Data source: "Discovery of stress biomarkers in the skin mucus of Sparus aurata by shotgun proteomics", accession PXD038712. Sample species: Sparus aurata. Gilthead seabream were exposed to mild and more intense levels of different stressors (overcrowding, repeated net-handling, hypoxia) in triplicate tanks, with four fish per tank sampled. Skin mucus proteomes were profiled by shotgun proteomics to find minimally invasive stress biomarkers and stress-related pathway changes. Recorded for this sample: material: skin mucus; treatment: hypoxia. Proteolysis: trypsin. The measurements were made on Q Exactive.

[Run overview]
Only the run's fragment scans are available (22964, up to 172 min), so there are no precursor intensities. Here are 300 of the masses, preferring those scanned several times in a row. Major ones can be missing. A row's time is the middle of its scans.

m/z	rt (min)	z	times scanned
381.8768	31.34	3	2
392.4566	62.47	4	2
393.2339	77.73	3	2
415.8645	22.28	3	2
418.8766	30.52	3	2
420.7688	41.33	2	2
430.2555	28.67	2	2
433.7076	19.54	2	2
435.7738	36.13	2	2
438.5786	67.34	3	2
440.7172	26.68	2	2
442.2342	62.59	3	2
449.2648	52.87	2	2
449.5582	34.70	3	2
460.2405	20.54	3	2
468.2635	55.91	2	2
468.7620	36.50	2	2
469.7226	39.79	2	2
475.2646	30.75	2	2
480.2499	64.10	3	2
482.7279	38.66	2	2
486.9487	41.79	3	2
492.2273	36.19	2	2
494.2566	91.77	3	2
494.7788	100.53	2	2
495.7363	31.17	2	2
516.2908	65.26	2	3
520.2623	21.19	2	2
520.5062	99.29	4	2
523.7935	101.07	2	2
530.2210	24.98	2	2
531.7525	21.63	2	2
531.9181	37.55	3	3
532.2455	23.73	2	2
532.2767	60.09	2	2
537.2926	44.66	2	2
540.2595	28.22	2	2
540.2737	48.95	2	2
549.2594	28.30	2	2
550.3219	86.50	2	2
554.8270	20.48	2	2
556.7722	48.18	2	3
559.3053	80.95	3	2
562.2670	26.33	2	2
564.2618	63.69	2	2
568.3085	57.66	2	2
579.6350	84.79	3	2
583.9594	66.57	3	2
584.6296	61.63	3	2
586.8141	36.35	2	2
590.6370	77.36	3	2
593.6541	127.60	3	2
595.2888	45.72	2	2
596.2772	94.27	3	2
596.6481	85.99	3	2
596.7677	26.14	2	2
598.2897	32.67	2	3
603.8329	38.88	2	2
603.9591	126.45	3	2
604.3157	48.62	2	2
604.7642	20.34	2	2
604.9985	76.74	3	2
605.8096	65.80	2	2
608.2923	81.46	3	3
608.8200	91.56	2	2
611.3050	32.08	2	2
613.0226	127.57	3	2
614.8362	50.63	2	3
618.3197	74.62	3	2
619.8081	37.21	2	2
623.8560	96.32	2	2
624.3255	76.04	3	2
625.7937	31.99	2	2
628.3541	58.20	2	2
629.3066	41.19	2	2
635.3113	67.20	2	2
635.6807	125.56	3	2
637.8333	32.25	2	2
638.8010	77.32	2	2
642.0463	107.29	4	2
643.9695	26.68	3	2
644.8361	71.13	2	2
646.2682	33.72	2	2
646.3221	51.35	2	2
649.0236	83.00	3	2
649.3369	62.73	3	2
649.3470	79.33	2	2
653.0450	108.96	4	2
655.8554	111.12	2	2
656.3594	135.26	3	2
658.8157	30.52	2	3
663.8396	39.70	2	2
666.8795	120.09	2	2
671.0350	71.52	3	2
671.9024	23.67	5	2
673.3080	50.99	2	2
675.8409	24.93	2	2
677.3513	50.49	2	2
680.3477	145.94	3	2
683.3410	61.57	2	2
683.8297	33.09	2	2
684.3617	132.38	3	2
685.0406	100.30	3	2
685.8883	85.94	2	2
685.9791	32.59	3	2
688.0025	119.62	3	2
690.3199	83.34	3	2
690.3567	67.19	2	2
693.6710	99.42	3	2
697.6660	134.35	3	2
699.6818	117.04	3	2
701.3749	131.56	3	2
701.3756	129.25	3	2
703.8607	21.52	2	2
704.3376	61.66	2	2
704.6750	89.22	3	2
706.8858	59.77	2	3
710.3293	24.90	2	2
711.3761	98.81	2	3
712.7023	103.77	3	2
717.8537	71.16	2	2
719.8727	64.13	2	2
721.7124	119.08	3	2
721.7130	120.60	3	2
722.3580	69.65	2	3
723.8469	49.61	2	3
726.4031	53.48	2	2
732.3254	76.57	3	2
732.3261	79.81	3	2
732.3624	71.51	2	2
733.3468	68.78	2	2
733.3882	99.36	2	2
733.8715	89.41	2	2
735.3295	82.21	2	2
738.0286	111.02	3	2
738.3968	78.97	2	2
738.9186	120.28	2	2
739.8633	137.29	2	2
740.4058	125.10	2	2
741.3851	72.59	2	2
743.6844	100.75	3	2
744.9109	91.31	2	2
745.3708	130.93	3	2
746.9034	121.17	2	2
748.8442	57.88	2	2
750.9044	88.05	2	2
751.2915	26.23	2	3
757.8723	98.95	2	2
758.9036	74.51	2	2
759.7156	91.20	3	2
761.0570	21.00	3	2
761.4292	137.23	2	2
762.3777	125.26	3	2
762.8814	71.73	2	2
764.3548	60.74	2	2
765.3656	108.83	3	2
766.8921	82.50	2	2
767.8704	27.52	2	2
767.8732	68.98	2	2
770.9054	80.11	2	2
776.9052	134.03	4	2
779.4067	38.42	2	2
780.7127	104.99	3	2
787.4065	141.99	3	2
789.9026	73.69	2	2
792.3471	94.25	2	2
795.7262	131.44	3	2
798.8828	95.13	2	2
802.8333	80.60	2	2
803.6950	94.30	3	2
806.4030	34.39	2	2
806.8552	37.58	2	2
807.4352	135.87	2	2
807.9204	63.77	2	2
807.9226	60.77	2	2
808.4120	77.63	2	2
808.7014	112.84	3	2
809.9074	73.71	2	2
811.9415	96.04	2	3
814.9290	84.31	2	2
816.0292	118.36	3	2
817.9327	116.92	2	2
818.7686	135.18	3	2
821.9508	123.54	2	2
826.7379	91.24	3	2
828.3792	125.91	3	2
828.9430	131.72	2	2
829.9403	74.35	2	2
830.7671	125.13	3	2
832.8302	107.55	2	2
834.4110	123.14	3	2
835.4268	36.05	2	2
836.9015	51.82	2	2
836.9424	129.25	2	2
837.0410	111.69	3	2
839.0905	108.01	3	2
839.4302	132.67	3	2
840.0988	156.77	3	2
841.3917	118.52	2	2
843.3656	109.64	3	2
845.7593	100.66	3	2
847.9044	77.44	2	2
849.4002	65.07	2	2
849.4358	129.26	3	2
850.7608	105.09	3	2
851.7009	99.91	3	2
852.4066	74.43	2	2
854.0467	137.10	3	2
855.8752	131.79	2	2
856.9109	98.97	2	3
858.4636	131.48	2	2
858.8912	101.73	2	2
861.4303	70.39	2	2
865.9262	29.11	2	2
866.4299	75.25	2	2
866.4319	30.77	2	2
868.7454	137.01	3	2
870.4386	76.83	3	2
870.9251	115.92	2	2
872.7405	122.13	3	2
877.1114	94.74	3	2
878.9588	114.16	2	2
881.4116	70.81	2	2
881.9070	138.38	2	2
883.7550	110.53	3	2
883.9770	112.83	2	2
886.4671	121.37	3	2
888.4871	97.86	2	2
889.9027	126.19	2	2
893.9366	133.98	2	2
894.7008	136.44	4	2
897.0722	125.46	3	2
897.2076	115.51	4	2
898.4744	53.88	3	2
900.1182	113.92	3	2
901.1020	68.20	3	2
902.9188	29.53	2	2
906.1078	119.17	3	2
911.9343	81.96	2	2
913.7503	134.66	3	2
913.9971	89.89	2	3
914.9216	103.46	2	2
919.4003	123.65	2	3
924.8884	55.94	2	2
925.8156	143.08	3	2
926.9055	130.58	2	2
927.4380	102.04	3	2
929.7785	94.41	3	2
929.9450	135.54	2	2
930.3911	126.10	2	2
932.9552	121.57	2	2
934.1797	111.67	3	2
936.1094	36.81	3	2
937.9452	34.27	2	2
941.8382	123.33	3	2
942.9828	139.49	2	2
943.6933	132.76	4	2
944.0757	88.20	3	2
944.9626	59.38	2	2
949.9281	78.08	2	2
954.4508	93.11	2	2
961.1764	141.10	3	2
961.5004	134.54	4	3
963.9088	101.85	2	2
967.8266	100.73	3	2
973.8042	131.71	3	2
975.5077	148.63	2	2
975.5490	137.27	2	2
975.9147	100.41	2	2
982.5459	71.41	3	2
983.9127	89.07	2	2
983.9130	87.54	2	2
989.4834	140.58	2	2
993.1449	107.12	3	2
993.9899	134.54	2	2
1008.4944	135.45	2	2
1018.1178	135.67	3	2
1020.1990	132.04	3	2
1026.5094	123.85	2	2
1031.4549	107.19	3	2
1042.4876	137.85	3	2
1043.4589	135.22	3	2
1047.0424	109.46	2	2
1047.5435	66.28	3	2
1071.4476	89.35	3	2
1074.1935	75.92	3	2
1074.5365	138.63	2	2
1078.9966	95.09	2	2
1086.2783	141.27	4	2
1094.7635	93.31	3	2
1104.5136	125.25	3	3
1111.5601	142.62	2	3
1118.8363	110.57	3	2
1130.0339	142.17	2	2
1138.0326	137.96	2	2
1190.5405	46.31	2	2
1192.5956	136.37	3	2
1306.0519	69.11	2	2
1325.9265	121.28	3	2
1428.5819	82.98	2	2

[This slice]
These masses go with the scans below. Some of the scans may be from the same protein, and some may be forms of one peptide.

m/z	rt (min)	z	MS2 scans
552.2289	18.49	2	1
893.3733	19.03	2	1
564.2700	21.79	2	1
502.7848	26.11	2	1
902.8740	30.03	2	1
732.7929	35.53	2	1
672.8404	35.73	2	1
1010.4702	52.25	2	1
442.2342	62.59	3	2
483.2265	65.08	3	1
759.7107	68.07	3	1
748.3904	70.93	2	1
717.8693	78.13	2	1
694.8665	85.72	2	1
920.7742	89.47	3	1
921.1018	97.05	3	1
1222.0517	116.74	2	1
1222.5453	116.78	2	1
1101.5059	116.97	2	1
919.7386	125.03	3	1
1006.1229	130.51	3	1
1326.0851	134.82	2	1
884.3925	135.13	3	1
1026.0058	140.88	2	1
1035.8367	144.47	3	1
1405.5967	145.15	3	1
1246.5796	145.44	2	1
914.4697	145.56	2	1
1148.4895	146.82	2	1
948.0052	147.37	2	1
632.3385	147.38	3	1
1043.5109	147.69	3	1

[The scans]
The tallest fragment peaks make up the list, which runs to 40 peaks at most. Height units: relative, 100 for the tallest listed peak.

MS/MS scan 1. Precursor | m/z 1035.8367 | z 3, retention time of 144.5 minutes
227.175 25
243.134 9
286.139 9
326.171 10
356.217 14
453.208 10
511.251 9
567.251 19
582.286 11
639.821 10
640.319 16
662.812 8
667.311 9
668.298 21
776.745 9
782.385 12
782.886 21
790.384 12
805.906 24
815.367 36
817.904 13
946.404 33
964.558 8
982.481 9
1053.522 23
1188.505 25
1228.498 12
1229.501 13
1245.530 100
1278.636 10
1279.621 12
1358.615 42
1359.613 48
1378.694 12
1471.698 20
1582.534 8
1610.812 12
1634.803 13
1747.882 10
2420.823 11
Peak assignments: 453.208: y3, 567.251: y4, 668.298: y5, 815.367: y6, 946.404: y7, 1188.505: y9, 1245.530: y10, 1358.615: y11, 1471.698: y12, 227.175: b2, 356.217: b3, 982.481: b8, 1053.522: b9, 1278.636: b11, 639.821: b11(2+), 782.385: b14(2+), 1634.803: b15, 817.904: b15(2+), 1747.882: b16, 1228.498: y10-17, 243.134: internal-LE, 286.139: internal-VAD, 511.251: internal-PQVAD, 582.286: internal-PQVADA, 782.886: b14(2+) isotope, 1229.501: y10-17 isotope, 1359.613: y11 isotope
Assignment: LLEMNLMHAPQVADAILGNQMFTNYDR
ID confidence: very high
Alternatives: nothing close

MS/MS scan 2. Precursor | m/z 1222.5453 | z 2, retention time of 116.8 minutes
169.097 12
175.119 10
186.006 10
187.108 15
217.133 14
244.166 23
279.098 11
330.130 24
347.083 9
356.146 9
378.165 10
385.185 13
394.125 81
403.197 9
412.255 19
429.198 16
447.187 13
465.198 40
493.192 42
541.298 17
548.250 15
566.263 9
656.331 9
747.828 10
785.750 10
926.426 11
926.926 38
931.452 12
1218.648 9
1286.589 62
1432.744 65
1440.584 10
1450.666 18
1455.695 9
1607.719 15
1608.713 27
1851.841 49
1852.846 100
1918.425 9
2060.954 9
Peak assignments: 244.166: y2, 412.255: y4, 541.298: y5, 656.331: y6, 931.452: y8, 1286.589: y11, 1607.719: y14, 1851.841: y16, 926.426: y16(2+), 279.098: b2, 394.125: b3, 493.192: b4, 465.198: a4, 330.130: internal-DDV, 356.146: internal-PEE, 403.197: internal-PFGT, 429.198: internal-DDVV, 566.263: internal-PFGTY, 926.926: y16(2+) isotope, 1608.713: y14 isotope, 1852.846: y16 isotope
Assignment: YDDVVPFGTYPEEQFDEPAPK as its M+1 isotope
ID confidence: moderate
Alternatives: nothing close

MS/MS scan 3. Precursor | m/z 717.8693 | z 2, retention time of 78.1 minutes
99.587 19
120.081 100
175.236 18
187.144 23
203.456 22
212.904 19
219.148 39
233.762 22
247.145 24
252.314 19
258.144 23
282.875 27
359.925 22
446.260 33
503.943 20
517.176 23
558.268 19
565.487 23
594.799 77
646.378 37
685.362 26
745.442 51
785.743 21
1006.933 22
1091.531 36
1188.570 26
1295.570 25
Peak assignments: 446.260: y4, 646.378: y6, 745.442: y7, 1091.531: y10, 1188.570: y11, 594.799: y11(2+), 247.145: b2, 258.144: y2-18, 219.148: a2, 120.081: F immonium
Assignment: VFPGC(cam)EVTVGIEK
ID confidence: high
Alternatives: nothing close

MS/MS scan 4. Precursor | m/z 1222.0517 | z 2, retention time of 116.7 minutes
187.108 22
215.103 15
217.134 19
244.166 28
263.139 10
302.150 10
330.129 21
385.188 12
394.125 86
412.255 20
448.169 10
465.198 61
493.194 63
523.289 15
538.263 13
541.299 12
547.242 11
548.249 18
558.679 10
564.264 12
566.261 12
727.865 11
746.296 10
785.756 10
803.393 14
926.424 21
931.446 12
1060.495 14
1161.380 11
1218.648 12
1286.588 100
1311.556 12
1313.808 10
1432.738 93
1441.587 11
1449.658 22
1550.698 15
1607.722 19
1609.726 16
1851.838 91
Peak assignments: 244.166: y2, 412.255: y4, 541.299: y5, 803.393: y7, 931.446: y8, 1060.495: y9, 1286.588: y11, 1449.658: y12, 1550.698: y13, 1607.722: y14, 1851.838: y16, 926.424: y16(2+), 394.125: b3, 493.194: b4, 523.289: y5-18, 465.198: a4, 187.108: internal-DV-28, 215.103: internal-DV, 302.150: internal-PFG, 330.129: internal-DDV, 566.261: internal-PFGTY, 746.296: internal-PEEQFD
Assignment: YDDVVPFGTYPEEQFDEPAPK
ID confidence: very high
Alternatives: nothing close

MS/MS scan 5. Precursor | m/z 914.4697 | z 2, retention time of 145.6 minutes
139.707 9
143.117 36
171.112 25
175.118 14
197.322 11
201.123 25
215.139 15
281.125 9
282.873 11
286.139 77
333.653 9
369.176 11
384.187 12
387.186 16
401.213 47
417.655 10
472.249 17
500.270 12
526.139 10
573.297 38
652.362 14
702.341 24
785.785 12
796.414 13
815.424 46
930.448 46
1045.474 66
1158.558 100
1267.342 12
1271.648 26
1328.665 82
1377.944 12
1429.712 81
Peak assignments: 175.118: y1, 401.213: y3, 472.249: y4, 573.297: y5, 702.341: y6, 815.424: y7, 930.448: y8, 1045.474: y9, 1158.558: y10, 1271.648: y11, 1328.665: y12, 1429.712: y13, 171.112: b2, 286.139: b3, 500.270: b5, 384.187: y3-17, 652.362: b7-18, 143.117: a2, 215.139: internal-IT, 387.186: internal-DITG
Assignment: GLDITGLLDDLETAPER
ID confidence: very high
Alternatives: nothing close

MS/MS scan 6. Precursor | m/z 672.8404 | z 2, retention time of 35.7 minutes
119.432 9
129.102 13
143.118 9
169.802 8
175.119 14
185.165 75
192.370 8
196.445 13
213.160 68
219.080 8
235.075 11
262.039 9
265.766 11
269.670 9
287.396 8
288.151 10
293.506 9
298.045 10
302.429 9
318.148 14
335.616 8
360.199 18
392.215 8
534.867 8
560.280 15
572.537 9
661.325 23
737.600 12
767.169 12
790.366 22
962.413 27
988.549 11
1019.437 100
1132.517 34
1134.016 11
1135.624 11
Peak assignments: 175.119: y1, 360.199: y3, 560.280: y5, 661.325: y6, 790.366: y7, 962.413: y9, 1019.437: y10, 1132.517: y11, 213.160: b2, 185.165: a2
Assignment: VLIGGDETAEGQR
ID confidence: very high
Alternatives: nothing close

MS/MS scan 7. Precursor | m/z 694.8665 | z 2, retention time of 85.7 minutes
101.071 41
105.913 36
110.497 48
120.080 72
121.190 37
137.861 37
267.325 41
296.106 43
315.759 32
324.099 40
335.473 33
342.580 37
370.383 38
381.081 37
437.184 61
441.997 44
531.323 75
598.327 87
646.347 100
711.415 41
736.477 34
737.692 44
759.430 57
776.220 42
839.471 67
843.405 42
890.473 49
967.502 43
Peak assignments: 531.323: y5, 646.347: y6, 759.430: y7, 890.473: y8, 101.071: Q immonium
Assignment: ELQQMLN(deam)GVLSR
ID confidence: moderate
Alternatives: nothing close

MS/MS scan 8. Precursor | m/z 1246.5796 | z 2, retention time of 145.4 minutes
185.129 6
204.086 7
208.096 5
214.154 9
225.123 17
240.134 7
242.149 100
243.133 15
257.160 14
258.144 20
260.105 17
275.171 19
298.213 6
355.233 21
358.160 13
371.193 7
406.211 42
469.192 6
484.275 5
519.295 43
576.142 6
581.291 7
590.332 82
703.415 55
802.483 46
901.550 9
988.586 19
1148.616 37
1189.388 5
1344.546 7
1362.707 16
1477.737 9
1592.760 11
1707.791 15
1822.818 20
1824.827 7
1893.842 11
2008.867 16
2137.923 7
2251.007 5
Peak assignments: 275.171: y2, 406.211: y3, 519.295: y4, 590.332: y5, 703.415: y6, 802.483: y7, 901.550: y8, 988.586: y9, 1148.616: y10, 1362.707: y12, 1477.737: y13, 1592.760: y14, 1707.791: y15, 1822.818: y16, 1893.842: y17, 2008.867: y18, 2137.923: y19, 2251.007: y20, 242.149: b2, 355.233: b3, 484.275: b4, 1344.546: b12, 257.160: y2-18, 258.144: y2-17, 225.123: b2-17, 581.291: b5-18, 214.154: a2, 185.129: internal-IA, 243.133: internal-LE, 260.105: internal-VC(cam), 298.213: internal-IAL, 358.160: internal-LED, 371.193: internal-QLE
Assignment: LQLEDADDDDDVC(cam)SVVIALMQK
ID confidence: very high
Alternatives: nothing close

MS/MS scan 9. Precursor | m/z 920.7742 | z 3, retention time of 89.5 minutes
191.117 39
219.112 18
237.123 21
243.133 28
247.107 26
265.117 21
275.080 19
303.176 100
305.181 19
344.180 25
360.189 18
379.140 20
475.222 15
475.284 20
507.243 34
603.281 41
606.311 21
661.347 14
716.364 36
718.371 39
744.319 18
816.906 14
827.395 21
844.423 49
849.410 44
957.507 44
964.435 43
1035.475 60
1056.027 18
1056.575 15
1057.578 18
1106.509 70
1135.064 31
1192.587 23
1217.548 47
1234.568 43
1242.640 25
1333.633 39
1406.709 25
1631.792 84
Peak assignments: 303.176: y2, 475.222: y4, 603.281: y5, 716.364: y6, 844.423: y7, 957.507: y8, 1056.575: y9, 1242.640: y11, 1631.792: y14, 219.112: b2, 379.140: b3, 827.395: y7-17, 191.117: a2, 1057.578: y9 isotope
Assignment: FAC(cam)NGTVIEHPEYGEVIQLQGDQR
ID confidence: high
Alternatives: nothing close
Likely also present: YTLEVQAADMGGEGLTGK [z=2] - 265.117: b2, 305.181: y3, 475.284: y5, 507.243: b4, 606.311: b5, 661.347: y7, 718.371: y8, 849.410: y9, 964.435: y10, 1035.475: y11, 1106.509: y12, 1234.568: y13, 1333.633: y14

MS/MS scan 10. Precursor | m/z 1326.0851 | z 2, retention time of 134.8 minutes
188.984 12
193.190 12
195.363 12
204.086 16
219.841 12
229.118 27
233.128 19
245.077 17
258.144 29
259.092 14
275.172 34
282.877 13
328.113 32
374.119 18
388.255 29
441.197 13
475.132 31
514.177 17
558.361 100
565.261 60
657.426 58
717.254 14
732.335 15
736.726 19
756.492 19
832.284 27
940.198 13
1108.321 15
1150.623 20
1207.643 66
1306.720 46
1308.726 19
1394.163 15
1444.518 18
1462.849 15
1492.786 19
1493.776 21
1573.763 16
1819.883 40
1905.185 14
Peak assignments: 275.172: y2, 388.255: y3, 558.361: y5, 657.426: y6, 756.492: y7, 1150.623: y10, 1207.643: y11, 1306.720: y12, 1492.786: y14, 1819.883: y17, 229.118: b2, 717.254: b6, 832.284: b7, 1444.518: b13, 258.144: y2-17, 245.077: internal-DE, 259.092: internal-EE, 328.113: internal-DDP, 374.119: internal-DEE, 475.132: internal-EDDD, 514.177: internal-PDDGE
Assignment: LDEEDDDPDDGEVGC(cam)SFVVGLIQK
ID confidence: very high
Alternatives: nothing close

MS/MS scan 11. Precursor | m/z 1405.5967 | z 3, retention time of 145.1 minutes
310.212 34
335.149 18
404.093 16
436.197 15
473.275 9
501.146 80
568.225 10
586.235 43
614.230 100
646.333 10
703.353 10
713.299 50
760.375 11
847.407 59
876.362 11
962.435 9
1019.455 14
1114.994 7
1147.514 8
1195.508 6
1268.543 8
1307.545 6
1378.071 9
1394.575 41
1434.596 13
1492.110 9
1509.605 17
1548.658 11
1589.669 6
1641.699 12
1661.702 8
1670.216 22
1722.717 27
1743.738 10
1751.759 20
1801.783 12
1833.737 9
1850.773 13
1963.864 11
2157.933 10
Peak assignments: 335.149: y2, 436.197: y3, 646.333: y5, 703.353: y6, 760.375: y7, 847.407: y8, 962.435: y9, 1019.455: y10, 1147.514: y11, 1307.545: y12, 1394.575: y13, 1509.605: y14, 1722.717: y17, 1850.773: y18, 1963.864: y19, 2157.933: y21, 1114.994: y22(2+), 1268.543: y24(2+), 1434.596: y27(2+), 1492.110: y28(2+), 1641.699: y31(2+), 1670.216: y32(2+), 1751.759: y33(2+), 404.093: b3, 501.146: b4, 614.230: b5, 713.299: b6, 876.362: b7, 1548.658: b14, 1833.737: b35(2+), 1661.702: b15-18, 1589.669: b29-18(2+), 586.235: a5, 310.212: internal-PIV, 473.275: internal-PIVY
Assignment: C(pyrocam)MEPIVYGSVLDNSMFC(cam)AGHLQGGVDSC(cam)QGDSGGPLTC(cam)R
ID confidence: moderate
Alternatives: nothing close

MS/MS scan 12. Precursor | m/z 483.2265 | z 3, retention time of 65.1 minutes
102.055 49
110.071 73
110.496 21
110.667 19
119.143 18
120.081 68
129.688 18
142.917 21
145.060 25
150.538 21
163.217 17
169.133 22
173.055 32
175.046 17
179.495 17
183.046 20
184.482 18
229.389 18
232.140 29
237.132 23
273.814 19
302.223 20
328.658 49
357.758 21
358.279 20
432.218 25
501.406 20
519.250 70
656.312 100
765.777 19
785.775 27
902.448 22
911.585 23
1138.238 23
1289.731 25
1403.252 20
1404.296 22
Peak assignments: 232.140: y2, 432.218: y4, 519.250: y5, 656.312: y6, 328.658: y6(2+), 902.448: y8, 173.055: b2, 145.060: a2, 237.132: internal-VH, 102.055: E immonium, 110.071: H immonium, 120.081: F immonium
Assignment: DGELMFVHSAEGR
ID confidence: very high
Alternatives: nothing close

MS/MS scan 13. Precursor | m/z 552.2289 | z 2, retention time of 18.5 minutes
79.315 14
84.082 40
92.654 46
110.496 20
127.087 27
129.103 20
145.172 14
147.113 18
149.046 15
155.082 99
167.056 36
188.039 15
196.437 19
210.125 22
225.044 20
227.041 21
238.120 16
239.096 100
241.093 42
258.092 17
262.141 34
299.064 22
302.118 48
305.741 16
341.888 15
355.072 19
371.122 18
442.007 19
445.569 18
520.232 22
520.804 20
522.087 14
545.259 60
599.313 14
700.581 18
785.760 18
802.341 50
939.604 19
Peak assignments: 147.113: y1, 262.141: y2, 545.259: y5, 802.341: y7, 155.082: b2, 302.118: b3, 129.103: y1-18, 238.120: b3-64, 127.087: a2, 520.232: parent-64(2+), 84.082: K-17 immonium
Assignment: PGM(ox)PC(cam)PGEDK
ID confidence: very high
Alternatives: nothing close

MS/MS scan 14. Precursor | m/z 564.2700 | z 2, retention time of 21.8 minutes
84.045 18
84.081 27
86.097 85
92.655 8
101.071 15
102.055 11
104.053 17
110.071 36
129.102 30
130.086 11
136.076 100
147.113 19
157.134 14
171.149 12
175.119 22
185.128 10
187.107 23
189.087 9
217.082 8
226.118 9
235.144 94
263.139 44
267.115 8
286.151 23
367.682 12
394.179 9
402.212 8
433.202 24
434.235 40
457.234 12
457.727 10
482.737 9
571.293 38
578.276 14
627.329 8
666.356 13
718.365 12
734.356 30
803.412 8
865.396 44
Peak assignments: 175.119: y1, 434.235: y4, 571.293: y5, 286.151: y5(2+), 734.356: y6, 367.682: y6(2+), 865.396: y7, 433.202: y7(2+), 482.737: y8(2+), 263.139: b2, 394.179: b3, 235.144: a2, 104.053: M immonium, 110.071: H immonium, 136.076: Y immonium
Assignment: YVMYHGTTR
ID confidence: very high
Alternatives: nothing close

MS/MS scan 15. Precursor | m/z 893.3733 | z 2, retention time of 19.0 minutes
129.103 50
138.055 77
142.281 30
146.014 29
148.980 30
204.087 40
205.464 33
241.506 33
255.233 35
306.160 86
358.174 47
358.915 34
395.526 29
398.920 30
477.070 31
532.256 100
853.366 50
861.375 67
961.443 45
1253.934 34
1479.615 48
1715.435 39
Peak assignments: 306.160: y2, 532.256: y4, 358.174: b3, 961.443: y9-64, 861.375: parent-64(2+)
Assignment: KNDSDNSGTM(ox)STPEMR
ID confidence: low
Alternatives: nothing close

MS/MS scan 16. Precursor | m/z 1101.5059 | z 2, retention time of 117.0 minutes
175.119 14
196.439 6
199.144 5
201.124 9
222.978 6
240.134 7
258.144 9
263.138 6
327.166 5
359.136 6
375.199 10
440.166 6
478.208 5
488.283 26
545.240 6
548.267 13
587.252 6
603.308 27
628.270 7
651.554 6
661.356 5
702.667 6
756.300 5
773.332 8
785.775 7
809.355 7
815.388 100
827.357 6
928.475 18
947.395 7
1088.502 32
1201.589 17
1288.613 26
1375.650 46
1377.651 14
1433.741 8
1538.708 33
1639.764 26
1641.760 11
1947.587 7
Peak assignments: 175.119: y1, 375.199: y3, 488.283: y4, 603.308: y5, 815.388: y7, 928.475: y8, 1088.502: y9, 1201.589: y10, 1288.613: y11, 1375.650: y12, 1538.708: y13, 1639.764: y14, 258.144: b3, 827.357: b8, 240.134: b3-18, 327.166: b4-18, 545.240: b6-18, 809.355: b8-18, 201.124: internal-SL
Assignment: GSLSSMTYSSLC(cam)IPDDIAER
ID confidence: very high
Alternatives: nothing close

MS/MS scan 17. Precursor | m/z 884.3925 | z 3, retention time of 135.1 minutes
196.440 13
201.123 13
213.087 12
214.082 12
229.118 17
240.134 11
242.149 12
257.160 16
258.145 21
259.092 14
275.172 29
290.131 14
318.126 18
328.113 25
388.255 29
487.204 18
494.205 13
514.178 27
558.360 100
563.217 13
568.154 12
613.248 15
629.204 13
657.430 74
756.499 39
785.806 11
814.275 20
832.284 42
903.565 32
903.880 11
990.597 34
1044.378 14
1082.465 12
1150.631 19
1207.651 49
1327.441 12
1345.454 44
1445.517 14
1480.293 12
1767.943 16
Same neutral mass as scan 10, in a different charge state and at about the same time. Recurring here: scan 10's b7, y2, y3, y5, y6, y7, y10 and y11.
Peak assignments: 275.172: y2, 388.255: y3, 558.360: y5, 657.430: y6, 756.499: y7, 903.565: y8, 990.597: y9, 1150.631: y10, 1207.651: y11, 229.118: b2, 487.204: b4, 832.284: b7, 1345.454: b12, 257.160: y2-18, 258.145: y2-17, 814.275: b7-18, 1327.441: b12-18, 201.123: a2, 213.087: internal-DP, 242.149: internal-IQ, 259.092: internal-EE, 328.113: internal-DDP, 494.205: internal-C(cam)SFV, 514.178: internal-PDDGE, 613.248: internal-PDDGEV
Assignment: LDEEDDDPDDGEVGC(cam)SFVVGLIQK
ID confidence: very high
Alternatives: nothing close

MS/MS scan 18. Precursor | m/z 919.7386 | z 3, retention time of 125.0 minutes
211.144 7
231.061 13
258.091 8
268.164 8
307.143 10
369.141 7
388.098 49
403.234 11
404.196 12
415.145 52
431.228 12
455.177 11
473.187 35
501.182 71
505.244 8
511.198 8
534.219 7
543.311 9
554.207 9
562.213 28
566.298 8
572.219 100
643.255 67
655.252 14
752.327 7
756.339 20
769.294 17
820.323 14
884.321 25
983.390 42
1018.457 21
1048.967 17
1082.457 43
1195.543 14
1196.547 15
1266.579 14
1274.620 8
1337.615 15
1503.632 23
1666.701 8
Peak assignments: 307.143: y2, 404.196: y3, 505.244: y4, 1503.632: y12, 752.327: y12(2+), 1666.701: y13, 1048.967: y17(2+), 415.145: b4, 562.213: b5, 534.219: a5
Assignment: (pyro)-QSTDFVPLGYYPEEHFTEETPC(cam)K
ID confidence: high
Alternatives: nothing close

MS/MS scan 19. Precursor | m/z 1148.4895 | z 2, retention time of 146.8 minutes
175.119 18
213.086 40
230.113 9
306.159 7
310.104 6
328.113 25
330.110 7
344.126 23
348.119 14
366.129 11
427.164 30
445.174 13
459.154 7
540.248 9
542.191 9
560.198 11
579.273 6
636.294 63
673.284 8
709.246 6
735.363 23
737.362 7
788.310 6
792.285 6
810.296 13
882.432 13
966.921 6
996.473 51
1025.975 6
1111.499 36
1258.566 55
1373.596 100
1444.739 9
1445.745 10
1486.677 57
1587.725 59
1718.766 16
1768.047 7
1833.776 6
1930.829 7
Peak assignments: 175.119: y1, 306.159: y2, 579.273: y4, 636.294: y5, 735.363: y6, 882.432: y7, 996.473: y8, 1111.499: y9, 1258.566: y10, 1373.596: y11, 1486.677: y12, 1587.725: y13, 1718.766: y14, 1833.776: y15, 1930.829: y16, 366.129: b3, 709.246: b6, 810.296: b7, 348.119: b3-18, 445.174: b4-18, 560.198: b5-18, 792.285: b7-18, 213.086: internal-DP, 328.113: internal-DPD, 344.126: internal-PDM, 459.154: internal-DPDM, 673.284: internal-PDMTID
Assignment: YSDPDMTIDFDNFVGC(cam)LMR
ID confidence: very high
Alternatives: nothing close

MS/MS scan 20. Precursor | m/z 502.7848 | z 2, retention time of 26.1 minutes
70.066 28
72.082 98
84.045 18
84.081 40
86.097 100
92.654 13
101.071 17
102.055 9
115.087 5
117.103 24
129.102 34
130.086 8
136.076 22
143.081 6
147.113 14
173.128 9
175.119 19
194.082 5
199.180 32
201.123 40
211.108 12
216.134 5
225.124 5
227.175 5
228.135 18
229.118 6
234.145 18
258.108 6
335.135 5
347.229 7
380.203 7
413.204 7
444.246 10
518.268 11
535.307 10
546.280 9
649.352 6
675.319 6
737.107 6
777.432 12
Peak assignments: 147.113: y1, 234.145: y2, 347.229: y3, 535.307: y5, 777.432: y7, 228.135: b2, 129.102: y1-18, 130.086: y1-17, 216.134: y2-18, 444.246: y8-18(2+), 211.108: b2-17, 173.128: internal-IS-28, 201.123: internal-IS, 258.108: internal-QE, 72.082: V immonium, 84.045: E-18 immonium, 84.081: K-17 immonium, 86.097: L/I immonium, 101.071: Q immonium, 102.055: E immonium
Assignment: VQEISTISK
ID confidence: very high
Alternatives: nothing close

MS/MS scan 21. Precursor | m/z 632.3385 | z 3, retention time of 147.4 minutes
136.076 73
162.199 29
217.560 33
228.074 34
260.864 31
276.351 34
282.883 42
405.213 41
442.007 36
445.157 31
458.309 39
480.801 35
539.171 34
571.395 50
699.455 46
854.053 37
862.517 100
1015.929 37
Peak assignments: 458.309: y4, 571.395: y5, 699.455: y6, 862.517: y7, 405.213: internal-IYQ, 136.076: Y immonium
Assignment: DAGFSLNNTIYQLLVAR
ID confidence: high
Alternatives: nothing close

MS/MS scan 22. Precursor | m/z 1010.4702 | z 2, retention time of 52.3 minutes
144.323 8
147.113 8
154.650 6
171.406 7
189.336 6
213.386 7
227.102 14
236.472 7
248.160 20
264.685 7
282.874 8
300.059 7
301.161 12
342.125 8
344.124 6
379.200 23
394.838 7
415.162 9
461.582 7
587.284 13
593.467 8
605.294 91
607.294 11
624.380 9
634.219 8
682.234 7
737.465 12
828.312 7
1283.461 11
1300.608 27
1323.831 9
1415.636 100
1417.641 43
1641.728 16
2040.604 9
Peak assignments: 147.113: y1, 248.160: y2, 379.200: y3, 605.294: y5, 1283.461: y10, 301.161: b3, 624.380: b6, 737.465: b7, 1300.608: b11, 1415.636: b12, 1641.728: b14, 587.284: y5-18, 227.102: internal-PE
Assignment: SGRPIILC(cam)C(cam)QDDPEMTK
ID confidence: very high
Alternatives: nothing close

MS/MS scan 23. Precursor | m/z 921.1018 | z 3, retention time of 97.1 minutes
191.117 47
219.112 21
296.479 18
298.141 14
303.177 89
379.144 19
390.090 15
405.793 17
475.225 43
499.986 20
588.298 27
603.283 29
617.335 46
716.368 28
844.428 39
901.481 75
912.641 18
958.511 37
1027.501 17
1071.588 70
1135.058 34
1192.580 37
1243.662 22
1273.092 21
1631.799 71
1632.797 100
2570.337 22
Relative to scan 9, this peptide measures about 0.98 Da heavier. Recurring here: scan 9's b2, b3, y2, y4, y5, y6, y7 and y14.
Peak assignments: 303.177: y2, 475.225: y4, 603.283: y5, 716.368: y6, 844.428: y7, 1631.799: y14, 219.112: b2, 379.144: b3, 191.117: a2, 1632.797: y14 isotope
Assignment: FAC(cam)N(deam)GTVIEHPEYGEVIQLQGDQR
ID confidence: moderate
Alternatives: nothing close

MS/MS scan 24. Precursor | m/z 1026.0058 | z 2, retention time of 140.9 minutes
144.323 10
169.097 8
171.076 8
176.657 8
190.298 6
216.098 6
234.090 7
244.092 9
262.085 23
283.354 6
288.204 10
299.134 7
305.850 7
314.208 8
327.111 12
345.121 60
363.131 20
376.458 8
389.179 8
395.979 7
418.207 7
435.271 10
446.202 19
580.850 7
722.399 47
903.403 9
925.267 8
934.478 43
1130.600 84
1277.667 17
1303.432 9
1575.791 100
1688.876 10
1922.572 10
Peak assignments: 288.204: y2, 435.271: y3, 722.399: y6, 934.478: y8, 1130.600: y10, 1277.667: y11, 1575.791: y14, 1688.876: y15, 262.085: b2, 363.131: b3, 345.121: b3-18, 903.403: b8-18, 234.090: a2, 299.134: internal-PSN, 446.202: internal-PSNF
Assignment: C(cam)TTLPSNFPVPDGMVFLR
ID confidence: very high
Alternatives: nothing close

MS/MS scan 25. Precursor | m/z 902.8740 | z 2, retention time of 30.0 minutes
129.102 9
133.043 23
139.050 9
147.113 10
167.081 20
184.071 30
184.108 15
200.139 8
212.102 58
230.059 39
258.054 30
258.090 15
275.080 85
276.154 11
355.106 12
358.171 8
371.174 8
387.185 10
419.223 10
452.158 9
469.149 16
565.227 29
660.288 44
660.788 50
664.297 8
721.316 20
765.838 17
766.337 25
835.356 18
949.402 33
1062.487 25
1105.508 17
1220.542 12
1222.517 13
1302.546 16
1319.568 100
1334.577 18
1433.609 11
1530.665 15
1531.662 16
Peak assignments: 147.113: y1, 276.154: y2, 565.227: y4, 664.297: y5, 721.316: y6, 835.356: y7, 949.402: y8, 1062.487: y9, 1222.517: y10, 1319.568: y11, 660.288: y11(2+), 1433.609: y12, 1530.665: y13, 765.838: y13(2+), 275.080: b2, 129.102: y1-18, 387.185: y3-18, 1302.546: y11-17, 258.054: b2-17, 355.106: b3-17, 469.149: b4-17, 133.043: a1, 184.108: internal-NP-28, 212.102: internal-NP, 258.090: internal-PC(cam), 371.174: internal-PC(cam)L, 660.788: y11(2+) isotope, 766.337: y13(2+) isotope, 1531.662: y13 isotope
Assignment: C(cam)NPNPC(cam)LNNGVC(cam)EEK
ID confidence: very high
Alternatives: nothing close

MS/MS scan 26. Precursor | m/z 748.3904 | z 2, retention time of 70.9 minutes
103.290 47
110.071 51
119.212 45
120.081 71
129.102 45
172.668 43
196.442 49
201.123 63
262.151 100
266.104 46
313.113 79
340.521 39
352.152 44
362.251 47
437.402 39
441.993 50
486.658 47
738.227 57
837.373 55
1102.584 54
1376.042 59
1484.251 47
Peak assignments: 262.151: y2
Assignment: KQTLSELMRM(ox)SR
ID confidence: very low
Alternatives: KQTLSELM(ox)RMSR - very low

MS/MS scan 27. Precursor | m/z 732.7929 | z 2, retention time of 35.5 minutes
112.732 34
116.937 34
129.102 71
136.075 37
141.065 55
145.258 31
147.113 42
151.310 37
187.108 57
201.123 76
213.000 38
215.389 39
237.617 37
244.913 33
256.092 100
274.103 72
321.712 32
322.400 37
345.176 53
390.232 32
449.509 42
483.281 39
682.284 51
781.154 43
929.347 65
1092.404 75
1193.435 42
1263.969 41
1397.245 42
Peak assignments: 147.113: y1, 682.284: y5, 929.347: y7, 1092.404: y8, 274.103: b3, 129.102: y1-18, 141.065: b2-18, 256.092: b3-18, 136.075: Y immonium
Assignment: GTDVYC(cam)SPC(cam)YDK
ID confidence: high
Alternatives: nothing close

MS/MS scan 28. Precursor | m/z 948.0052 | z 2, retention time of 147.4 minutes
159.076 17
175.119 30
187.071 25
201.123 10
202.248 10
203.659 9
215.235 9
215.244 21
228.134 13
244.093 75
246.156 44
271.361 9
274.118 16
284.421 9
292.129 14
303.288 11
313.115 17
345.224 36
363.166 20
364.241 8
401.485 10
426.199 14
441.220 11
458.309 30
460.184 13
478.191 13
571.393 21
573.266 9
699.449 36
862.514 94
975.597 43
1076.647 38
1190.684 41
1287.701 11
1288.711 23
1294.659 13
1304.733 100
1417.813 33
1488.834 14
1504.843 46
The same neutral mass as scan 21, in a different charge state and at about the same time. The peaks in common include scan 21's y4, y5, y6 and y7.
Peak assignments: 175.119: y1, 246.156: y2, 345.224: y3, 458.309: y4, 571.393: y5, 699.449: y6, 862.514: y7, 975.597: y8, 1076.647: y9, 1190.684: y10, 1304.733: y11, 1417.813: y12, 1504.843: y13, 187.071: b2, 244.093: b3, 478.191: b5, 1287.701: y11-17, 460.184: b5-18, 573.266: b6-18, 159.076: a2, 201.123: internal-SL, 228.134: internal-LN, 292.129: internal-YQ, 363.166: internal-AGFS
Assignment: DAGFSLNNTIYQLLVAR
ID confidence: very high
Alternatives: nothing close

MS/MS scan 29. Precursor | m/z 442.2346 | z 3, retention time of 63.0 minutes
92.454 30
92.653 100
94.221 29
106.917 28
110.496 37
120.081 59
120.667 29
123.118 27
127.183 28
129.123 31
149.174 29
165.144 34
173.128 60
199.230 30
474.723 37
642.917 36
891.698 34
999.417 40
Peak assignments: no ion series assigned
Assignment: no peptide assigned

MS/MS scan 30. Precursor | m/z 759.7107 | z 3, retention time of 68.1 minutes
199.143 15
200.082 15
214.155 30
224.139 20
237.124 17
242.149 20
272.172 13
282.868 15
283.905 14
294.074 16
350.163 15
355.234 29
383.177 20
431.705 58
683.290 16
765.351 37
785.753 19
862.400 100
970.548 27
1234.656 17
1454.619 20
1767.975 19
Peak assignments: 765.351: y6, 383.177: y6(2+), 862.400: y7, 431.705: y7(2+), 242.149: b2, 355.234: b3, 224.139: b2-18, 214.155: a2
Assignment: QLIVGVNKMDSTEPPYSENR
ID confidence: low
Alternatives: nothing close

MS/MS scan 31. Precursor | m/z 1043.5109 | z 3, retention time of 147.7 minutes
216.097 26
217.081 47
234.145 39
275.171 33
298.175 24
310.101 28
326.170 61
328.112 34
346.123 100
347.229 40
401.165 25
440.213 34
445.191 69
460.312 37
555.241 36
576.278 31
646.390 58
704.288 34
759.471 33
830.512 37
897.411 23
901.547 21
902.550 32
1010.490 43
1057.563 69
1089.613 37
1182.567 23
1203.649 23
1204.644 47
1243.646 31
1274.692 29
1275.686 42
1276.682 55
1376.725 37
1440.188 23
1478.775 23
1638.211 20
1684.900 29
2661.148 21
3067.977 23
Peak assignments: 234.145: y2, 347.229: y3, 460.312: y4, 646.390: y5, 759.471: y6, 830.512: y7, 901.547: y8, 1089.613: y10, 1204.644: y11, 1275.686: y12, 1376.725: y13, 401.165: b4-18, 704.288: b7-18, 326.170: internal-PDI, 440.213: internal-PDIN, 1276.682: y12 isotope
Assignment: TTSEATMLETFPDINTTAN(deam)GMAALWLLSK
ID confidence: high
Alternatives: nothing close

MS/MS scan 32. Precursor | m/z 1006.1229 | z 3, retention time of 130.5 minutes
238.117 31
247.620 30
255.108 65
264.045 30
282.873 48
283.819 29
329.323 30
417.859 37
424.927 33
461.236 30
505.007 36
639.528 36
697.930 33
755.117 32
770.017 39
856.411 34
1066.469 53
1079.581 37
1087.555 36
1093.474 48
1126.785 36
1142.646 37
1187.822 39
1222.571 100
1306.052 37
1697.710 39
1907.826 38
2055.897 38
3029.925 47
Peak assignments: no ion series assigned
Assignment: unknown

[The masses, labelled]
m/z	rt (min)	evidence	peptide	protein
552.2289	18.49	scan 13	PGM(ox)PC(cam)PGEDK	PRKCI
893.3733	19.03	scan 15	KNDSDNSGTM(ox)STPEMR (uncertain)	calpain-2 (U5YQL7), if the peptide is right
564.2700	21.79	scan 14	YVMYHGTTR	PARP catalytic domain-containing protein (A0A671XHZ7)
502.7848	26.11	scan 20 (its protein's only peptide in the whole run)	VQEISTISK	rilp (rests on one peptide)
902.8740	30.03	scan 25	C(cam)NPNPC(cam)LNNGVC(cam)EEK	trypsin (A0A671WY39)
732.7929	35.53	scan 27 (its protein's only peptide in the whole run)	GTDVYC(cam)SPC(cam)YDK	FHL1 (rests on one peptide)
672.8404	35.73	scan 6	VLIGGDETAEGQR	UGDH
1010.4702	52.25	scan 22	SGRPIILC(cam)C(cam)QDDPEMTK	GFPT2
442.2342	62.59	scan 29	unassigned	-
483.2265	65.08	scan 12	DGELMFVHSAEGR	calpain-2 (U5YQL7)
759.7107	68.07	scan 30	QLIVGVNKMDSTEPPYSENR (uncertain)	Elongation factor 1-alpha (A0A671YTW0), if the peptide is right
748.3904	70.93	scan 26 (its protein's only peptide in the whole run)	KQTLSELMRM(ox)SR (only a guess)	CHST11, if the peptide is right (rests on one peptide)
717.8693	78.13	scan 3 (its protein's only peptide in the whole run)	VFPGC(cam)EVTVGIEK	Zgc:162944 (A0A671UWL9) (rests on one peptide)
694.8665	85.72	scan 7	ELQQMLN(deam)GVLSR (uncertain)	CAPN9, if the peptide is right
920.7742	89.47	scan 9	FAC(cam)NGTVIEHPEYGEVIQLQGDQR	EIF1
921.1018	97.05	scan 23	FAC(cam)N(deam)GTVIEHPEYGEVIQLQGDQR (uncertain)	EIF1, if the peptide is right
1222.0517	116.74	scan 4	YDDVVPFGTYPEEQFDEPAPK	Si:dkey-17e16.9 (A0A671WXM6)
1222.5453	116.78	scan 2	YDDVVPFGTYPEEQFDEPAPK as its M+1 isotope (uncertain)	Si:dkey-17e16.9 (A0A671WXM6), if the peptide is right
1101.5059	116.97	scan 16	GSLSSMTYSSLC(cam)IPDDIAER	Lipoxygenase domain-containing protein (A0A671X1L3)
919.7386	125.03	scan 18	(pyro)-QSTDFVPLGYYPEEHFTEETPC(cam)K	Lipoxygenase domain-containing protein (A0A671X1L3)
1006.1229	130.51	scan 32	unassigned	-
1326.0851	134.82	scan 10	LDEEDDDPDDGEVGC(cam)SFVVGLIQK	calpain-2 (U5YQL7)
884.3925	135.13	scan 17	LDEEDDDPDDGEVGC(cam)SFVVGLIQK	calpain-2 (U5YQL7)
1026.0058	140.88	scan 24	C(cam)TTLPSNFPVPDGMVFLR	Lipoxygenase domain-containing protein (A0A671X1L3)
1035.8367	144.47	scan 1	LLEMNLMHAPQVADAILGNQMFTNYDR	cltca
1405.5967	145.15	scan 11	C(pyrocam)MEPIVYGSVLDNSMFC(cam)AGHLQGGVDSC(cam)QGDSGGPLTC(cam)R (uncertain)	trypsin (A0A671WY39), if the peptide is right
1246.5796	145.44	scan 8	LQLEDADDDDDVC(cam)SVVIALMQK	CAPN9
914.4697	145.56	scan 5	GLDITGLLDDLETAPER	GOT1
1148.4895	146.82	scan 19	YSDPDMTIDFDNFVGC(cam)LMR	calpain-2 (U5YQL7)
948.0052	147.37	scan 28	DAGFSLNNTIYQLLVAR	calpain-2 (U5YQL7)
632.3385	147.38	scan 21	DAGFSLNNTIYQLLVAR	calpain-2 (U5YQL7)
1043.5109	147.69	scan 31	TTSEATMLETFPDINTTAN(deam)GMAALWLLSK	Lipoxygenase domain-containing protein (A0A671X1L3)

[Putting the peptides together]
- Scans 10, 12, 17, 19, 21 and 28: 4 peptides of calpain-2 (U5YQL7). These scans cover residues 162-174, 388-411 and 630-665 of its 697 residues. Scan 15 may belong here too.
- Scans 16, 18, 24 and 31: 4 peptides of Lipoxygenase domain-containing protein (LOC115591220, A0A671X1L3). These scans cover residues 190-207, 377-396 and 517-568 of its 609 residues.